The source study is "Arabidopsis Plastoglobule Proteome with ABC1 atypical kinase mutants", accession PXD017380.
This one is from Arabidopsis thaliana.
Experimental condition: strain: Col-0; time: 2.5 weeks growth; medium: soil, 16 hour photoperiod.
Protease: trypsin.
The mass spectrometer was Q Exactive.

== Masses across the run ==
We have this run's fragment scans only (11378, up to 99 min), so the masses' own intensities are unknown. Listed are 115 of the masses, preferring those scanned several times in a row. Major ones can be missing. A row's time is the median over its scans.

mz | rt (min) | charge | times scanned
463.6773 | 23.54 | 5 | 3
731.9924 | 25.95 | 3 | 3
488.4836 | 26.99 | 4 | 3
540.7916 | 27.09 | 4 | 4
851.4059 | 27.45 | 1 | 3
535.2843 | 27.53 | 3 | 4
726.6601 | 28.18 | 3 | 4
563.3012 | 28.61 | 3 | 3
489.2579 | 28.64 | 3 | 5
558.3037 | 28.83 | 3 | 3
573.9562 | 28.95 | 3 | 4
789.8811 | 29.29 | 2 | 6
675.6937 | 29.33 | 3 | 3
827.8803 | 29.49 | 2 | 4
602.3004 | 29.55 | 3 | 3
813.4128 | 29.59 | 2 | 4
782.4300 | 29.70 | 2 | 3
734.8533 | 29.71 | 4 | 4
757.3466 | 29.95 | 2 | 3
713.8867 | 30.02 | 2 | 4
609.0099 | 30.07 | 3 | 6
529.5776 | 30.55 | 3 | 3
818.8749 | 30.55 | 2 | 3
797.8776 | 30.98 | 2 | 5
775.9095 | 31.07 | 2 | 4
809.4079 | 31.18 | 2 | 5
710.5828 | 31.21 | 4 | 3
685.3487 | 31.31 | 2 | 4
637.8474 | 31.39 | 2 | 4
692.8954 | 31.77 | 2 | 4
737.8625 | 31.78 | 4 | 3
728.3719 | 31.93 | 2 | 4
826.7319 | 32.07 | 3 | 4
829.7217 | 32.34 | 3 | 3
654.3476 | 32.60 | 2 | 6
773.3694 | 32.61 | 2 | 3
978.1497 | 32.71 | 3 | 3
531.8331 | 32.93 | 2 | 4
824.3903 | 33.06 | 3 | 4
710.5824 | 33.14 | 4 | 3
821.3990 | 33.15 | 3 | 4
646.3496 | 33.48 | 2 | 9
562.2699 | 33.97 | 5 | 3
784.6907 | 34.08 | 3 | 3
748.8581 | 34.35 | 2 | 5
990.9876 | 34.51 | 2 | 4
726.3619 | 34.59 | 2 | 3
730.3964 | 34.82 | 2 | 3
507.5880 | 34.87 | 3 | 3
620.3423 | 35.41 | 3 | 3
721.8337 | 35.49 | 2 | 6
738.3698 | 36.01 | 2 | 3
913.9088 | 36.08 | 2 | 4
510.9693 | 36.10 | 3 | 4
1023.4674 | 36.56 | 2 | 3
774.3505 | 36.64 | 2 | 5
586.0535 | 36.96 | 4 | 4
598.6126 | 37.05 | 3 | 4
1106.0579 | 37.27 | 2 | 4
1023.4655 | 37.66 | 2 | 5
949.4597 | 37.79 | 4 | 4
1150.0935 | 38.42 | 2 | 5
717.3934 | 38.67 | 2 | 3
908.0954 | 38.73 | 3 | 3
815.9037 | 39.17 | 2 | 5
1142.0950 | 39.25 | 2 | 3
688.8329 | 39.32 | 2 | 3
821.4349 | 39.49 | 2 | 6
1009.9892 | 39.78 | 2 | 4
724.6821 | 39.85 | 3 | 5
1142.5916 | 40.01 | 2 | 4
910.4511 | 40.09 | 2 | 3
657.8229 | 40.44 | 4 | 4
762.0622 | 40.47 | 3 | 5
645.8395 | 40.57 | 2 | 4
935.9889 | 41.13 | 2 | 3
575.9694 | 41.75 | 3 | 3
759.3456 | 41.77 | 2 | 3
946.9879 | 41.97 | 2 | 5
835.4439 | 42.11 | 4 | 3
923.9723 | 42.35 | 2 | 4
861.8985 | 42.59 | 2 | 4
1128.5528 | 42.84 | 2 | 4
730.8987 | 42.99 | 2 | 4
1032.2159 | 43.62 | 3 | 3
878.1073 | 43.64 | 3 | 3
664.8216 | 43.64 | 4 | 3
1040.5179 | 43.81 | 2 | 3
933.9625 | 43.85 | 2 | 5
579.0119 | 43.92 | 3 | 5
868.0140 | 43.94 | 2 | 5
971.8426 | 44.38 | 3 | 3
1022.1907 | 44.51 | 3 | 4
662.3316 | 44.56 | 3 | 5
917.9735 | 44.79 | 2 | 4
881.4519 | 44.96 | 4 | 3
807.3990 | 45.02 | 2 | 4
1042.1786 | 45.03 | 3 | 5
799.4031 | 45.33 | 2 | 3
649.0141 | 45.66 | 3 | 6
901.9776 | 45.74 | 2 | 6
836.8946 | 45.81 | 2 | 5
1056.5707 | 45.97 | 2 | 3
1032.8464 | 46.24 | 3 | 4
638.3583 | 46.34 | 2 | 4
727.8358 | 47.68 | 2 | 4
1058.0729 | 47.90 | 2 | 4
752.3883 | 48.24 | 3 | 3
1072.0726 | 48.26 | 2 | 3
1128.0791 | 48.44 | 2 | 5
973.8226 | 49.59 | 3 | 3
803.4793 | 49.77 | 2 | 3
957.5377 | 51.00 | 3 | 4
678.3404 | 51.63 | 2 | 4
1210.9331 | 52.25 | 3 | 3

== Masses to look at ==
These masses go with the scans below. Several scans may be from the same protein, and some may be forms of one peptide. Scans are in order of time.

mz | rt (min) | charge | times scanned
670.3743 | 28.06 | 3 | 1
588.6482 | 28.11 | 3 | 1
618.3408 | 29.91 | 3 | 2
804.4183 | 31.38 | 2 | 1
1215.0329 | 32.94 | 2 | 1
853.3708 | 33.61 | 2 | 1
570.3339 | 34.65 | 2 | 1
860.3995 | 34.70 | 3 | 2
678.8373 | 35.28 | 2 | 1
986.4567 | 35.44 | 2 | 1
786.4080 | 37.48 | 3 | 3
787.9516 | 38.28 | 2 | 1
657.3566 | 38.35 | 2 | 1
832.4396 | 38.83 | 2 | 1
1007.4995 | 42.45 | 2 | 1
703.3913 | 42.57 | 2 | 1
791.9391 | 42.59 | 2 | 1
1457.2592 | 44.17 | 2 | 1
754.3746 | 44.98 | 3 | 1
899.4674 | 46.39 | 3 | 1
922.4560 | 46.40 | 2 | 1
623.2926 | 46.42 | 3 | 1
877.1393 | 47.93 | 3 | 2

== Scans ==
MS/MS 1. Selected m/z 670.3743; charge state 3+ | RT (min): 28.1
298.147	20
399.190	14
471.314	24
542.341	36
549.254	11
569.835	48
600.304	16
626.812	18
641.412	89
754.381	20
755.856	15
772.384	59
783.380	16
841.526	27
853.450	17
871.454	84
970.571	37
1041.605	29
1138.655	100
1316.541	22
Proposed sequence: KDDVAAATVPAETVVAPAKR
Posterior probability: 0.90
Source protein: Putative DNA-binding protein At1g48610 (At1g48610, Q94AD1)
Assignments: y5 at 542.341 | y6 +V at 641.412 | y8 +TV at 841.526 | y9 +E at 970.571 | y10 +A at 1041.605 | y11 +P at 1138.655 | y11++ at 569.835 | b6 at 600.304 | b8 +AT at 772.384 | b9 +V at 871.454 | b8-H2O at 754.381 | b9-H2O at 853.450 | b13-NH3++ at 626.812 | internal PAET at 399.190

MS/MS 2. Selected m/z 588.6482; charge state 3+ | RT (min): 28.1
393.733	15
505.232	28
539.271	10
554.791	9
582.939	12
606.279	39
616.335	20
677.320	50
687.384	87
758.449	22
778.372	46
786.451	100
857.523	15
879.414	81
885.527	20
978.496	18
Proposed sequence: RSTVTAAVVTTATGEGSR
Posterior probability: 0.90
Source protein: Putative DNA-binding protein At1g48610 (At1g48610, Q94AD1)
Assignments: y5 at 505.232 | y6 +T at 606.279 | y7 +A at 677.320 | y8 +T at 778.372 | y9 +T at 879.414 | y10 +V at 978.496 | y11++ +V at 539.271 | b6 at 616.335 | b7 +A at 687.384 | b8 +V at 786.451 | b8++ at 393.733 | b9 +V at 885.527 | a8 at 758.449 | a9 at 857.523

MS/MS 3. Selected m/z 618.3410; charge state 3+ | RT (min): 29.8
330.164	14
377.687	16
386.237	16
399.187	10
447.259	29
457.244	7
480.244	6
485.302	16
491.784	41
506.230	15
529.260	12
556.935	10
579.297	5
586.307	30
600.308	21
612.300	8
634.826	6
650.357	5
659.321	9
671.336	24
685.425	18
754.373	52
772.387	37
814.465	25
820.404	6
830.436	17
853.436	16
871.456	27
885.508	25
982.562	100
Compared with scan 1, the neutral mass is about 156.10 Da lighter. The peaks in common include that scan's b6, b8 and b9. Moved by the same mass: that scan's y5 to 386.237 (y4 here), y6 to 485.302 (y5 here), y8 to 685.425 (y7 here), y9 to 814.465 (y8 here), y10 to 885.508 (y9 here).
Proposed sequence: KDDVAAATVPAETVVAPAK
Posterior probability: 0.99
Source protein: Putative DNA-binding protein At1g48610 (At1g48610, Q94AD1)
Assignments: y4 at 386.237 | y5 +V at 485.302 | y7 +TV at 685.425 | y8 +E at 814.465 | y9 +A at 885.508 | y10 +P at 982.562 | y10++ at 491.784 | b5 at 529.260 | b6 +A at 600.308 | b7 +A at 671.336 | b8 +T at 772.387 | b9 +V at 871.456 | b8-H2O at 754.373 | b8-H2O++ at 377.687 | b9-H2O at 853.436 | internal ETV at 330.164 | internal PAET at 399.187

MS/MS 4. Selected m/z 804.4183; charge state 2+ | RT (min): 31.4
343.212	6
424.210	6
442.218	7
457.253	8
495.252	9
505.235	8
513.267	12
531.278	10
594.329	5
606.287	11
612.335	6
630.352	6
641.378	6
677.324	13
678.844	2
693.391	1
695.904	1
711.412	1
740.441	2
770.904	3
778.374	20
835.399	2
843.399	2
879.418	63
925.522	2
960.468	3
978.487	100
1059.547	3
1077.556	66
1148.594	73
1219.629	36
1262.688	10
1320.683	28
Relative to scan 2, this peptide measures about 156.10 Da lighter. Shared peaks include scan 2's y5, y6, y7, y8, y9 and y10. Moved by the same mass: that scan's b7 to 531.278 (b6 here), b8 to 630.352 (b7 here).
Proposed sequence: STVTAAVVTTATGEGSR
Posterior probability: 0.99
Source protein: Putative DNA-binding protein At1g48610 (At1g48610, Q94AD1)
Assignments: y5 at 505.235 | y6 +T at 606.287 | y7 +A at 677.324 | y8 +T at 778.374 | y9 +T at 879.418 | y10 +V at 978.487 | y11 +V at 1077.556 | y12 +A at 1148.594 | y13 +A at 1219.629 | y14 +T at 1320.683 | b6 at 531.278 | b7 +V at 630.352 | y10-H2O at 960.468 | y11-H2O at 1059.547 | b6-H2O at 513.267 | b7-H2O at 612.335 | b8-H2O at 711.412

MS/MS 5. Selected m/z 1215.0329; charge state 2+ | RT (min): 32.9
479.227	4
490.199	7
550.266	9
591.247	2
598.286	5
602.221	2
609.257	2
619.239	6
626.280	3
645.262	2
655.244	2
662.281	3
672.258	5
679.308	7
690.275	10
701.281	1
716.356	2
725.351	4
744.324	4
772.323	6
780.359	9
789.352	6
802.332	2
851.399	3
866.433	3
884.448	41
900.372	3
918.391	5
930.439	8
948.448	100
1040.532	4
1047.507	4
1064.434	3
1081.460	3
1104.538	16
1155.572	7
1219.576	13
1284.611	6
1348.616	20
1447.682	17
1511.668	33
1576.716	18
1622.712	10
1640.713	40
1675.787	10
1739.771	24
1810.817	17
Proposed sequence: M(ox)LNDEAVEYEDGVPATEAQM(ox)GK
Posterior probability: 0.99
Source protein: Cytochrome c1 1, heme protein, mitochondrial (CYC1-1, Q9LK29)
Assignments: y4 at 479.227 | y5 +A at 550.266 | y6 +E at 679.308 | y7 +T at 780.359 | y8 +A at 851.399 | y9 +P at 948.448 | y10 +V at 1047.507 | y11 +G at 1104.538 | y12 +D at 1219.576 | y13 +E at 1348.616 | y14 +Y at 1511.668 | y15 +E at 1640.713 | y16 +V at 1739.771 | y17 +A at 1810.817 | b4 at 490.199 | b5 +E at 619.239 | b6 +A at 690.275 | b7 +V at 789.352 | b8 +E at 918.391 | b9 +Y at 1081.460 | y6-NH3 at 662.281 | y7-CH4SO at 716.356 | y9-CH4SO at 884.448 | y9-H2O at 930.439 | y11-CH4SO at 1040.532 | y12-CH4SO at 1155.572 | y13-CH4SO at 1284.611 | y15-CH4SO at 1576.716 | y15-H2O at 1622.712 | y16-CH4SO at 1675.787 | b5-NH3 at 602.221 | b6-CH4SO at 626.280 | b6-H2O at 672.258 | b7-CH4SO at 725.351 | b7-NH3 at 772.323 | b8-H2O at 900.372 | b9-NH3 at 1064.434 | a5 at 591.247 | internal PATEAQ at 598.286

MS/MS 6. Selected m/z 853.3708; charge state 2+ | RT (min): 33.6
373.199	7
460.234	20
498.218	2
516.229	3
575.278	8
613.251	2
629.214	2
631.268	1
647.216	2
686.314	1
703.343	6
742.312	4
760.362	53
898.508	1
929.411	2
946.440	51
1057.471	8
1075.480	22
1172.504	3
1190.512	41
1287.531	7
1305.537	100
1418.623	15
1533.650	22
Proposed sequence: ATDIDDEWGQDGVER
Posterior probability: 0.99
Source protein: Probable plastid-lipid-associated protein 1, chloroplastic (PAP1, O81439)
Assignments: y5 at 575.278 | y6 +Q at 703.343 | y7 +G at 760.362 | y8 +W at 946.440 | y9 +E at 1075.480 | y10 +D at 1190.512 | y11 +D at 1305.537 | y12 +I at 1418.623 | y13 +D at 1533.650 | b5 at 516.229 | y6-NH3 at 686.314 | y8-NH3 at 929.411 | y9-H2O at 1057.471 | y10-H2O at 1172.504 | y11-H2O at 1287.531 | b5-H2O at 498.218 | b6-H2O at 613.251

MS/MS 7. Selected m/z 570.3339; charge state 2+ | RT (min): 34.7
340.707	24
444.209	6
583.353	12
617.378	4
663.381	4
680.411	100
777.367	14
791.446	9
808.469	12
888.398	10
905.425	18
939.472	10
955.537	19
Proposed sequence: AIFQPPTPIR
Posterior probability: 0.90
Source protein: glucose-6-phosphate 1-epimerase (At4g25900, Q9SVZ5)
Assignments: y5 at 583.353 | y6 +P at 680.411 | y6++ at 340.707 | y7 +Q at 808.469 | y8 +F at 955.537 | y6-NH3 at 663.381 | y7-NH3 at 791.446

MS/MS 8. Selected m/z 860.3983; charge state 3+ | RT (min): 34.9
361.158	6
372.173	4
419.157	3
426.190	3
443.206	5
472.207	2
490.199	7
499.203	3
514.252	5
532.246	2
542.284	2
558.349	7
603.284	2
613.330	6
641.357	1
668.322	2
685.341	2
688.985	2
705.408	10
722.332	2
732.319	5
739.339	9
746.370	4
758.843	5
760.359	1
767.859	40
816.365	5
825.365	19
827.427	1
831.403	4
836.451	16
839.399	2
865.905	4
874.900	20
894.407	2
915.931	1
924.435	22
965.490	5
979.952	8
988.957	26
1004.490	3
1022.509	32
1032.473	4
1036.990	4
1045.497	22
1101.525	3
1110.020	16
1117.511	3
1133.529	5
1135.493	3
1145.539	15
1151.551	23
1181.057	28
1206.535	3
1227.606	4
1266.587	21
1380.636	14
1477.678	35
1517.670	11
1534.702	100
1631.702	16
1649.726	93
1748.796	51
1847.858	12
Proposed sequence: AM(ox)AAEIEVVDGPNDEGEMFTRPGK
Posterior probability: 0.99
Source protein: Cytochrome c1 1, heme protein, mitochondrial (CYC1-1, Q9LK29) (or a close relative)
Assignments: y6 at 705.408 | y7 +M at 836.451 | y8 +E at 965.490 | y9 +G at 1022.509 | y10 +E at 1151.551 | y11 +D at 1266.587 | y12 +N at 1380.636 | y13 +P at 1477.678 | y13++ at 739.339 | y14 +G at 1534.702 | y14++ at 767.859 | y15 +D at 1649.726 | y15++ at 825.365 | y16 +V at 1748.796 | y16++ at 874.900 | y17 +V at 1847.858 | y17++ at 924.435 | y18++ +E at 988.957 | y20++ +EI at 1110.020 | y21++ +A at 1145.539 | y22++ +A at 1181.057 | b4 at 361.158 | b5 +E at 490.199 | b6 +I at 603.284 | b7 +E at 732.319 | b8 +V at 831.403 | b10 +VD at 1045.497 | y9-H2O at 1004.490 | y10-H2O at 1133.529 | y14-NH3 at 1517.670 | y14-H2O++ at 758.843 | y15-H2O at 1631.702 | y15-H2O++ at 816.365 | y16-H2O++ at 865.905 | y17-NH3++ at 915.931 | y18-H2O++ at 979.952 | y19-NH3++ at 1036.990 | y20-NH3++ at 1101.525

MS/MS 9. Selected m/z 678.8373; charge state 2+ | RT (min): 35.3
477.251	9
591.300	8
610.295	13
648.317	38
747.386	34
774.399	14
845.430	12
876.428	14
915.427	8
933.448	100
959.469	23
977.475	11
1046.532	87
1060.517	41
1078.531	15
Proposed sequence: FYLGEVGNGAAMK
Posterior probability: 0.99
Source protein: Glyoxylate/succinic semialdehyde reductase 2, chloroplastic (GLYR2, F4I907)
Assignments: y5 at 477.251 | y6 +N at 591.300 | y7 +G at 648.317 | y8 +V at 747.386 | y9 +E at 876.428 | y10 +G at 933.448 | y11 +L at 1046.532 | b5 at 610.295

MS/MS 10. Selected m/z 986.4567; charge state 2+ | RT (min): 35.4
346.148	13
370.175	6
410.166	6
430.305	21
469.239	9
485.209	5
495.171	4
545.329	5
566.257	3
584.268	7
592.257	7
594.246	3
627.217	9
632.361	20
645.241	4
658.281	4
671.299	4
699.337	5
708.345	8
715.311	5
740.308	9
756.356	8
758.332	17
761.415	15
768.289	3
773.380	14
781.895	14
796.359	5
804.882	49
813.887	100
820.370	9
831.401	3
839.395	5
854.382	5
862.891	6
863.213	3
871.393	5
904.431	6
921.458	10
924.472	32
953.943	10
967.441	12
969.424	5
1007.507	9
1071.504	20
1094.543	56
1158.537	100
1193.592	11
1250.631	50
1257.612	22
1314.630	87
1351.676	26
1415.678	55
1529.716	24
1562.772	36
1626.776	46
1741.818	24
Proposed sequence: MVDPNTGVSM(ox)YESDGIIK
Posterior probability: 0.99
Source protein: Thioredoxin family protein (MED24.18, Q940I2)
Assignments: y4 at 430.305 | y5 +D at 545.329 | y6 +S at 632.361 | y7 +E at 761.415 | y8 +Y at 924.472 | y9 +M(ox) at 1071.504 | y10 +S at 1158.537 | y11 +V at 1257.612 | y12 +G at 1314.630 | y13 +T at 1415.678 | y13++ at 708.345 | y14 +N at 1529.716 | y15 +P at 1626.776 | y15++ at 813.887 | y16 +D at 1741.818 | y16++ at 871.393 | b3 +MVD at 346.148 | b6 +PNT at 658.281 | b7 +G at 715.311 | y9-CH4SO at 1007.507 | y10-CH4SO at 1094.543 | y12-CH4SO at 1250.631 | y13-CH4SO at 1351.676 | y13-H2O++ at 699.337 | y14-H2O++ at 756.356 | y15-CH4SO at 1562.772 | y15-CH4SO++ at 781.895 | y15-H2O++ at 804.882 | y16-NH3++ at 862.891 | b8-H2O at 796.359 | internal PNTG at 370.175 | internal PNTGV at 469.239 | internal YESD at 495.171

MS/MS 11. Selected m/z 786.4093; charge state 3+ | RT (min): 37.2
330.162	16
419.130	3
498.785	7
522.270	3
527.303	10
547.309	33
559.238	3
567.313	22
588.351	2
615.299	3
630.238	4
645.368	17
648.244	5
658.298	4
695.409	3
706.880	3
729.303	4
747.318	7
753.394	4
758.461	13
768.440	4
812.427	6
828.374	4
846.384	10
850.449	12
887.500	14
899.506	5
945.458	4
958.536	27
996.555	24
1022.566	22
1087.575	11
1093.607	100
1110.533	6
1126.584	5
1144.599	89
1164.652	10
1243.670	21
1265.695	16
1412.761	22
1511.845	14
Proposed sequence: TSDDTGAVVVFTAPPGFKPPEPK
Posterior probability: 0.99
Source protein: Thioredoxin family protein (MED24.18, Q940I2)
Assignments: y5 at 567.313 | y6 +K at 695.409 | y8 +GF at 899.506 | y9 +P at 996.555 | y9++ at 498.785 | y10 +P at 1093.607 | y10++ at 547.309 | y11 +A at 1164.652 | y12 +T at 1265.695 | y13 +F at 1412.761 | y13++ at 706.880 | y14 +V at 1511.845 | b7 at 648.244 | b8 +V at 747.318 | b9 +V at 846.384 | b10 +V at 945.458 | b7-H2O at 630.238 | b8-H2O at 729.303 | b9-H2O at 828.374 | internal PPGFK at 527.303

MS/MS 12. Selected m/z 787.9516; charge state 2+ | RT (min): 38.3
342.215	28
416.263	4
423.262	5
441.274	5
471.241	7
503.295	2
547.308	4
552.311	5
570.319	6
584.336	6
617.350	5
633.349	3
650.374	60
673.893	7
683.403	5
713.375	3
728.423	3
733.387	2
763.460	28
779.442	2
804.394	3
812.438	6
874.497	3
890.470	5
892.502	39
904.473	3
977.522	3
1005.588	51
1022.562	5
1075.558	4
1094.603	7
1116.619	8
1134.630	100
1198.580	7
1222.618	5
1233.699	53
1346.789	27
Proposed sequence: EVLVELELPHIQR
Posterior probability: 0.99
Source protein: Thioredoxin family protein (MED24.18, Q940I2)
Assignments: y3 +IQR at 416.263 | y5 +PH at 650.374 | y6 +L at 763.460 | y7 +E at 892.502 | y8 +L at 1005.588 | y8++ at 503.295 | y9 +E at 1134.630 | y10 +V at 1233.699 | y10++ at 617.350 | y11 +L at 1346.789 | y11++ at 673.893 | b4 at 441.274 | b5 +E at 570.319 | b6 +L at 683.403 | b7 +E at 812.438 | b9 +LP at 1022.562 | y5-NH3 at 633.349 | y7-H2O at 874.497 | y9-H2O at 1116.619 | b4-H2O at 423.262 | b5-H2O at 552.311 | prec-NH3++ at 779.442

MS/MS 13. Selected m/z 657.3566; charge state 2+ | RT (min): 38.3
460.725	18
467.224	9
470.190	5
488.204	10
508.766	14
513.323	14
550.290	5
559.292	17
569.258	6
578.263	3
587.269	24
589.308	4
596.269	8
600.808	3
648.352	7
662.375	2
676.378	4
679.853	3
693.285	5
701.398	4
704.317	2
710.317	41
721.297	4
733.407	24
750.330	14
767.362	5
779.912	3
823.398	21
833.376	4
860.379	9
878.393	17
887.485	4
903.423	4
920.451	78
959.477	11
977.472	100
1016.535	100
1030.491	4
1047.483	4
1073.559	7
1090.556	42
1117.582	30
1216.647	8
Proposed sequence: PVTPWGYPALGR
Posterior probability: 0.99
Source protein: Large ribosomal subunit protein uL2cz/uL2cy (rpl2-A, P56791)
Assignments: y5 at 513.323 | y6 +Y at 676.378 | y7 +G at 733.407 | y9 +PW at 1016.535 | y9++ at 508.766 | y10 +T at 1117.582 | y10++ at 559.292 | y11 +V at 1216.647 | y10-H2O++ at 550.290 | prec-H2O++ at 648.352

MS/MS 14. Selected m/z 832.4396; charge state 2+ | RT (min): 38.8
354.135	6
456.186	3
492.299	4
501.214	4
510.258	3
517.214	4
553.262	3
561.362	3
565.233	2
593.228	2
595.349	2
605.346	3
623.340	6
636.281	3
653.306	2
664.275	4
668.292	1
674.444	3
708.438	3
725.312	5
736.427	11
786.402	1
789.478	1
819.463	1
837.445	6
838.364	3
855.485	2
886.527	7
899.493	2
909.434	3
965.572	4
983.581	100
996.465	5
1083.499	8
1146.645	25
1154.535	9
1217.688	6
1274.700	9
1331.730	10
Proposed sequence: FANGGAYPPDLSLITK
Posterior probability: 0.99
Source protein: Cytochrome c1 1, heme protein, mitochondrial (CYC1-1, Q9LK29)
Assignments: y5 at 561.362 | y6 +L at 674.444 | y7 +D at 789.478 | y8 +P at 886.527 | y9 +P at 983.581 | y9++ at 492.299 | y10 +Y at 1146.645 | y11 +A at 1217.688 | y12 +G at 1274.700 | y13 +G at 1331.730 | y9-H2O at 965.572 | b6-NH3 at 501.214 | b7-NH3 at 664.275 | internal PPDLS at 510.258 | internal PPDLSL at 623.340

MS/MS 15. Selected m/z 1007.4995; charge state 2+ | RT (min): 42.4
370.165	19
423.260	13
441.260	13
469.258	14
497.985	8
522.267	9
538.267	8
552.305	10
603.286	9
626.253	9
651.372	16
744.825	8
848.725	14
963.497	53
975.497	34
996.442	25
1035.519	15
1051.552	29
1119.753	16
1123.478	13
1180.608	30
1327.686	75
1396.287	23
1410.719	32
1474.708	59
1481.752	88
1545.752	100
Proposed sequence: PNTGVAM(ox)FESAEIVEYLK
Posterior probability: 0.98
Source protein: Thioredoxin family protein (MED24.18, Q940I2)
Assignments: y3 +YLK at 423.260 | y4 +E at 552.305 | y5 +V at 651.372 | y9 at 1051.552 | y10 +E at 1180.608 | y11 +F at 1327.686 | y12 +M(ox) at 1474.708 | y13 +A at 1545.752 | b4 at 370.165 | y12-CH4SO at 1410.719 | y13-CH4SO at 1481.752 | b6-H2O at 522.267 | prec-CH4SO++ at 975.497

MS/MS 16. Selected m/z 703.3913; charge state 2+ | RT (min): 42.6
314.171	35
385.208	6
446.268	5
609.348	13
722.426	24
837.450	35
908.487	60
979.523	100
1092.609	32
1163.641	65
Proposed sequence: LEALAADLYALSR
Posterior probability: 0.99
Source protein: Pescadillo homolog (PES, Q9LYK7)
Assignments: y4 at 446.268 | y6 +LY at 722.426 | y7 +D at 837.450 | y8 +A at 908.487 | y9 +A at 979.523 | y10 +L at 1092.609 | y11 +A at 1163.641 | b3 +LEA at 314.171 | internal EALA at 385.208

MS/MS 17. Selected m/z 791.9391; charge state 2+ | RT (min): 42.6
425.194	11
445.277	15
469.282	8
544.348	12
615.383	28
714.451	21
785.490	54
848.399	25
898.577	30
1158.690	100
Proposed sequence: YFNPYLAVAVGAVAK
Posterior probability: 0.99
Source protein: Short-chain dehydrogenase TIC 32, chloroplastic (TIC32, A2RVM0)
Assignments: y5 at 445.277 | y6 +V at 544.348 | y7 +A at 615.383 | y8 +V at 714.451 | y9 +A at 785.490 | y10 +L at 898.577 | y12 +PY at 1158.690

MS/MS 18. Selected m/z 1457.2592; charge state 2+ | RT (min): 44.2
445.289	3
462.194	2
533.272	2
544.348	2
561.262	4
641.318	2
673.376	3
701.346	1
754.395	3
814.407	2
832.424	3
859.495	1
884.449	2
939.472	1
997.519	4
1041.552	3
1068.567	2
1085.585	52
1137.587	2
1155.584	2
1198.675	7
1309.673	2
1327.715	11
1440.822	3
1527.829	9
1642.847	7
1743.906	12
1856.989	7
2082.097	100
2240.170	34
Proposed sequence: FEQGVIGTPQLTDSIEIPESVEVLGQK
Posterior probability: 0.99
Source protein: Probable plastid-lipid-associated protein 1, chloroplastic (PAP1, O81439)
Assignments: y5 at 544.348 | y8 +SVE at 859.495 | y10 +PE at 1085.585 | y11 +I at 1198.675 | y12 +E at 1327.715 | y13 +I at 1440.822 | y14 +S at 1527.829 | y15 +D at 1642.847 | y16 +T at 1743.906 | y17 +L at 1856.989 | y19 +PQ at 2082.097 | y19++ at 1041.552 | y21 +GT at 2240.170 | b4 at 462.194 | b5 +V at 561.262 | b8 +IGT at 832.424 | y10-NH3 at 1068.567 | b8-H2O at 814.407 | a5 at 533.272 | internal PESVEV at 641.318

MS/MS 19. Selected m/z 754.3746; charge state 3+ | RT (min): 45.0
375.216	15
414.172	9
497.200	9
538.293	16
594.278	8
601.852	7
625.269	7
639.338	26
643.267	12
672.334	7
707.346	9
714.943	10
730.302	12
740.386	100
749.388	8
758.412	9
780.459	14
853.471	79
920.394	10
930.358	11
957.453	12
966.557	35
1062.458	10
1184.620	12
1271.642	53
Proposed sequence: FSLPSDNTQSW(diox)LLTTYLDK
Posterior probability: 0.90
Source protein: Probable plastid-lipid-associated protein 1, chloroplastic (PAP1, O81439)
Assignments: y3 +LDK at 375.216 | y4 +Y at 538.293 | y5 +T at 639.338 | y6 +T at 740.386 | y7 +L at 853.471 | y8 +L at 966.557 | y9 +W(diox) at 1184.620 | y10 +S at 1271.642 | y16++ at 957.453 | internal PSDNTQ at 643.267

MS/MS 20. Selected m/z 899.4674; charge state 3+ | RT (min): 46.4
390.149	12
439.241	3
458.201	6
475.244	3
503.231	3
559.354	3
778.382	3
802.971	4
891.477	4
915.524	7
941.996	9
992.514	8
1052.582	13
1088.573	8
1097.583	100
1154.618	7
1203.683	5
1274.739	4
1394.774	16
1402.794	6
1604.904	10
Proposed sequence: M(ox)GNALPLTDM(diox)PLGTAIHNIEITLGR
Posterior probability: 0.40
Source protein: Large ribosomal subunit protein uL2cz/uL2cy (rpl2-A, P56791), if the peptide is right
Assignments: y5 at 559.354 | y8 +NIE at 915.524 | y9 +H at 1052.582 | y13 at 1394.774 | y15 +PL at 1604.904 | y15++ at 802.971 | y17++ +DM(diox) at 941.996 | y18++ +T at 992.514 | y20++ +PL at 1097.583 | b4 at 390.149 | b5 +L at 503.231 | y20-H2O++ at 1088.573

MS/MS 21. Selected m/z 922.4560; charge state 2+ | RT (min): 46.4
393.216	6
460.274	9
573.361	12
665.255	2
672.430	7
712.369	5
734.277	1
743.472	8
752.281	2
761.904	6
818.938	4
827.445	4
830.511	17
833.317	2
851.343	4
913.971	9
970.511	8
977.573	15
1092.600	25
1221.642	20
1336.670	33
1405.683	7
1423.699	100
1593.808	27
Proposed sequence: SYGLSDEDFSAVIEALK
Posterior probability: 0.99
Source protein: Glyoxylate/succinic semialdehyde reductase 2, chloroplastic (GLYR2, F4I907)
Assignments: y4 at 460.274 | y5 +I at 573.361 | y6 +V at 672.430 | y7 +A at 743.472 | y8 +S at 830.511 | y9 +F at 977.573 | y10 +D at 1092.600 | y11 +E at 1221.642 | y12 +D at 1336.670 | y13 +S at 1423.699 | y15 +GL at 1593.808 | y13-H2O at 1405.683

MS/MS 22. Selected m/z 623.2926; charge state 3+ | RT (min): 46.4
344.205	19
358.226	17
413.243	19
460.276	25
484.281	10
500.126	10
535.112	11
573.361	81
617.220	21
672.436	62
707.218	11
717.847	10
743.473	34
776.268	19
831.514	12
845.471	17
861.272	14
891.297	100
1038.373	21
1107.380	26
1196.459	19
Proposed sequence: SYGLSDEDFSAVIEALK, carrying an aluminium ion in place of three protons (+23.958 Da) at an undetermined site
Posterior probability: 0.40
Source protein: Glyoxylate/succinic semialdehyde reductase 2, chloroplastic (GLYR2, F4I907), if the peptide is right
Assignments: y4 at 460.276 | y5 +I at 573.361 | y6 +V at 672.436 | y7 +A at 743.473 | b7 at 776.268 | b8 +D at 891.297 | b9 +F at 1038.373 | b10-H2O at 1107.380 | internal AVIE at 413.243

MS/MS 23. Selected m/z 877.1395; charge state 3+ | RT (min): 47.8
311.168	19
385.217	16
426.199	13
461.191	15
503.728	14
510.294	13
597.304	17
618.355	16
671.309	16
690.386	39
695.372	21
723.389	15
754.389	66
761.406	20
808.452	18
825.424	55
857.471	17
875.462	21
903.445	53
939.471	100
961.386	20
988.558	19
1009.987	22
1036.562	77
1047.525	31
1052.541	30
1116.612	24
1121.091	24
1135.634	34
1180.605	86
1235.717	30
Proposed sequence: VGLDPNVLVEVVSQGAINAPM(ox)YSLK
Posterior probability: 0.90
Source protein: Glyoxylate/succinic semialdehyde reductase 2, chloroplastic (GLYR2, F4I907)
Assignments: y4 at 510.294 | y6 +PM(ox) at 754.389 | y7 +A at 825.424 | y8 +N at 939.471 | y9 +I at 1052.541 | y11 +GA at 1180.605 | b7 at 695.372 | b8 +L at 808.452 | b10 +VE at 1036.562 | b11 +V at 1135.634 | y6-CH4SO at 690.386 | y8-CH4SO at 875.462 | y11-CH4SO at 1116.612 | internal DPNV at 426.199

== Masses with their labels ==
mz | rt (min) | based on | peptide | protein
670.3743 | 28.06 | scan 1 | KDDVAAATVPAETVVAPAKR | At1g48610
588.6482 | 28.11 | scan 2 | RSTVTAAVVTTATGEGSR | At1g48610
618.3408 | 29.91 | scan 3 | KDDVAAATVPAETVVAPAK | At1g48610
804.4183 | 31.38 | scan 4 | STVTAAVVTTATGEGSR | At1g48610
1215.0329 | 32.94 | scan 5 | M(ox)LNDEAVEYEDGVPATEAQM(ox)GK | CYC1-1
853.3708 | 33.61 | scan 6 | ATDIDDEWGQDGVER | PAP1
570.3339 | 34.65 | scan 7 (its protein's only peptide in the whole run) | AIFQPPTPIR | glucose-6-phosphate 1-epimerase (Q9SVZ5) (rests on one peptide)
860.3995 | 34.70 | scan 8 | AM(ox)AAEIEVVDGPNDEGEMFTRPGK | CYC1-1 (or a close relative)
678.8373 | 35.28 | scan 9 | FYLGEVGNGAAMK | GLYR2
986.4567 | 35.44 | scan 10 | MVDPNTGVSM(ox)YESDGIIK | MED24.18
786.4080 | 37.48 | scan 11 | TSDDTGAVVVFTAPPGFKPPEPK | MED24.18
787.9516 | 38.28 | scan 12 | EVLVELELPHIQR | MED24.18
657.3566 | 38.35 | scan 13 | PVTPWGYPALGR | rpl2-A
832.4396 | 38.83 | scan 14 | FANGGAYPPDLSLITK | CYC1-1
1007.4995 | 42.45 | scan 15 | PNTGVAM(ox)FESAEIVEYLK | MED24.18
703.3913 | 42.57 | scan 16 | LEALAADLYALSR | PES
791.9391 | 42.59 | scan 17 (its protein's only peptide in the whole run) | YFNPYLAVAVGAVAK | TIC32 (rests on one peptide)
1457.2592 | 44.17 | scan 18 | FEQGVIGTPQLTDSIEIPESVEVLGQK | PAP1
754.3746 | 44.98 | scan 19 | FSLPSDNTQSW(diox)LLTTYLDK | PAP1
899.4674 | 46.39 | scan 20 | M(ox)GNALPLTDM(diox)PLGTAIHNIEITLGR (only a guess) | rpl2-A, if the peptide is right
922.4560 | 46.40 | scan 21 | SYGLSDEDFSAVIEALK | GLYR2
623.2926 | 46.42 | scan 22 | SYGLSDEDFSAVIEALK with an aluminium ion in place of three protons (+23.958 Da); the site is not settled (only a guess) | GLYR2, if the peptide is right
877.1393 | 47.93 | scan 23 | VGLDPNVLVEVVSQGAINAPM(ox)YSLK | GLYR2

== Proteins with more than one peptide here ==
- Scans 1, 2, 3 and 4: 4 peptides of Putative DNA-binding protein At1g48610 (At1g48610, Q94AD1). These scans cover residues 101-118 and 125-144 of its 212 residues.
- Scans 5, 8 and 14: 3 peptides of Cytochrome c1 1, heme protein, mitochondrial (CYC1-1, Q9LK29). These scans cover residues 129-152, 169-184 and 229-250 of its 307 residues. 1 of the peptides could also come from a close relative.
- Scans 6, 18 and 19: 3 peptides of Probable plastid-lipid-associated protein 1, chloroplastic (PAP1, O81439). These scans cover residues 56-70, 217-243 and 275-293 of its 318 residues.
- Scans 9, 21 and 23: 3 peptides of Glyoxylate/succinic semialdehyde reductase 2, chloroplastic (GLYR2, F4I907). These scans cover residues 224-236, 260-284 and 335-351 of its 358 residues. Scan 22 may belong here too.
- Scans 10, 11, 12 and 15: 4 peptides of Thioredoxin family protein (MED24.18, Q940I2). These scans cover residues 51-73, 196-213, 278-290 and 317-334 of its 339 residues.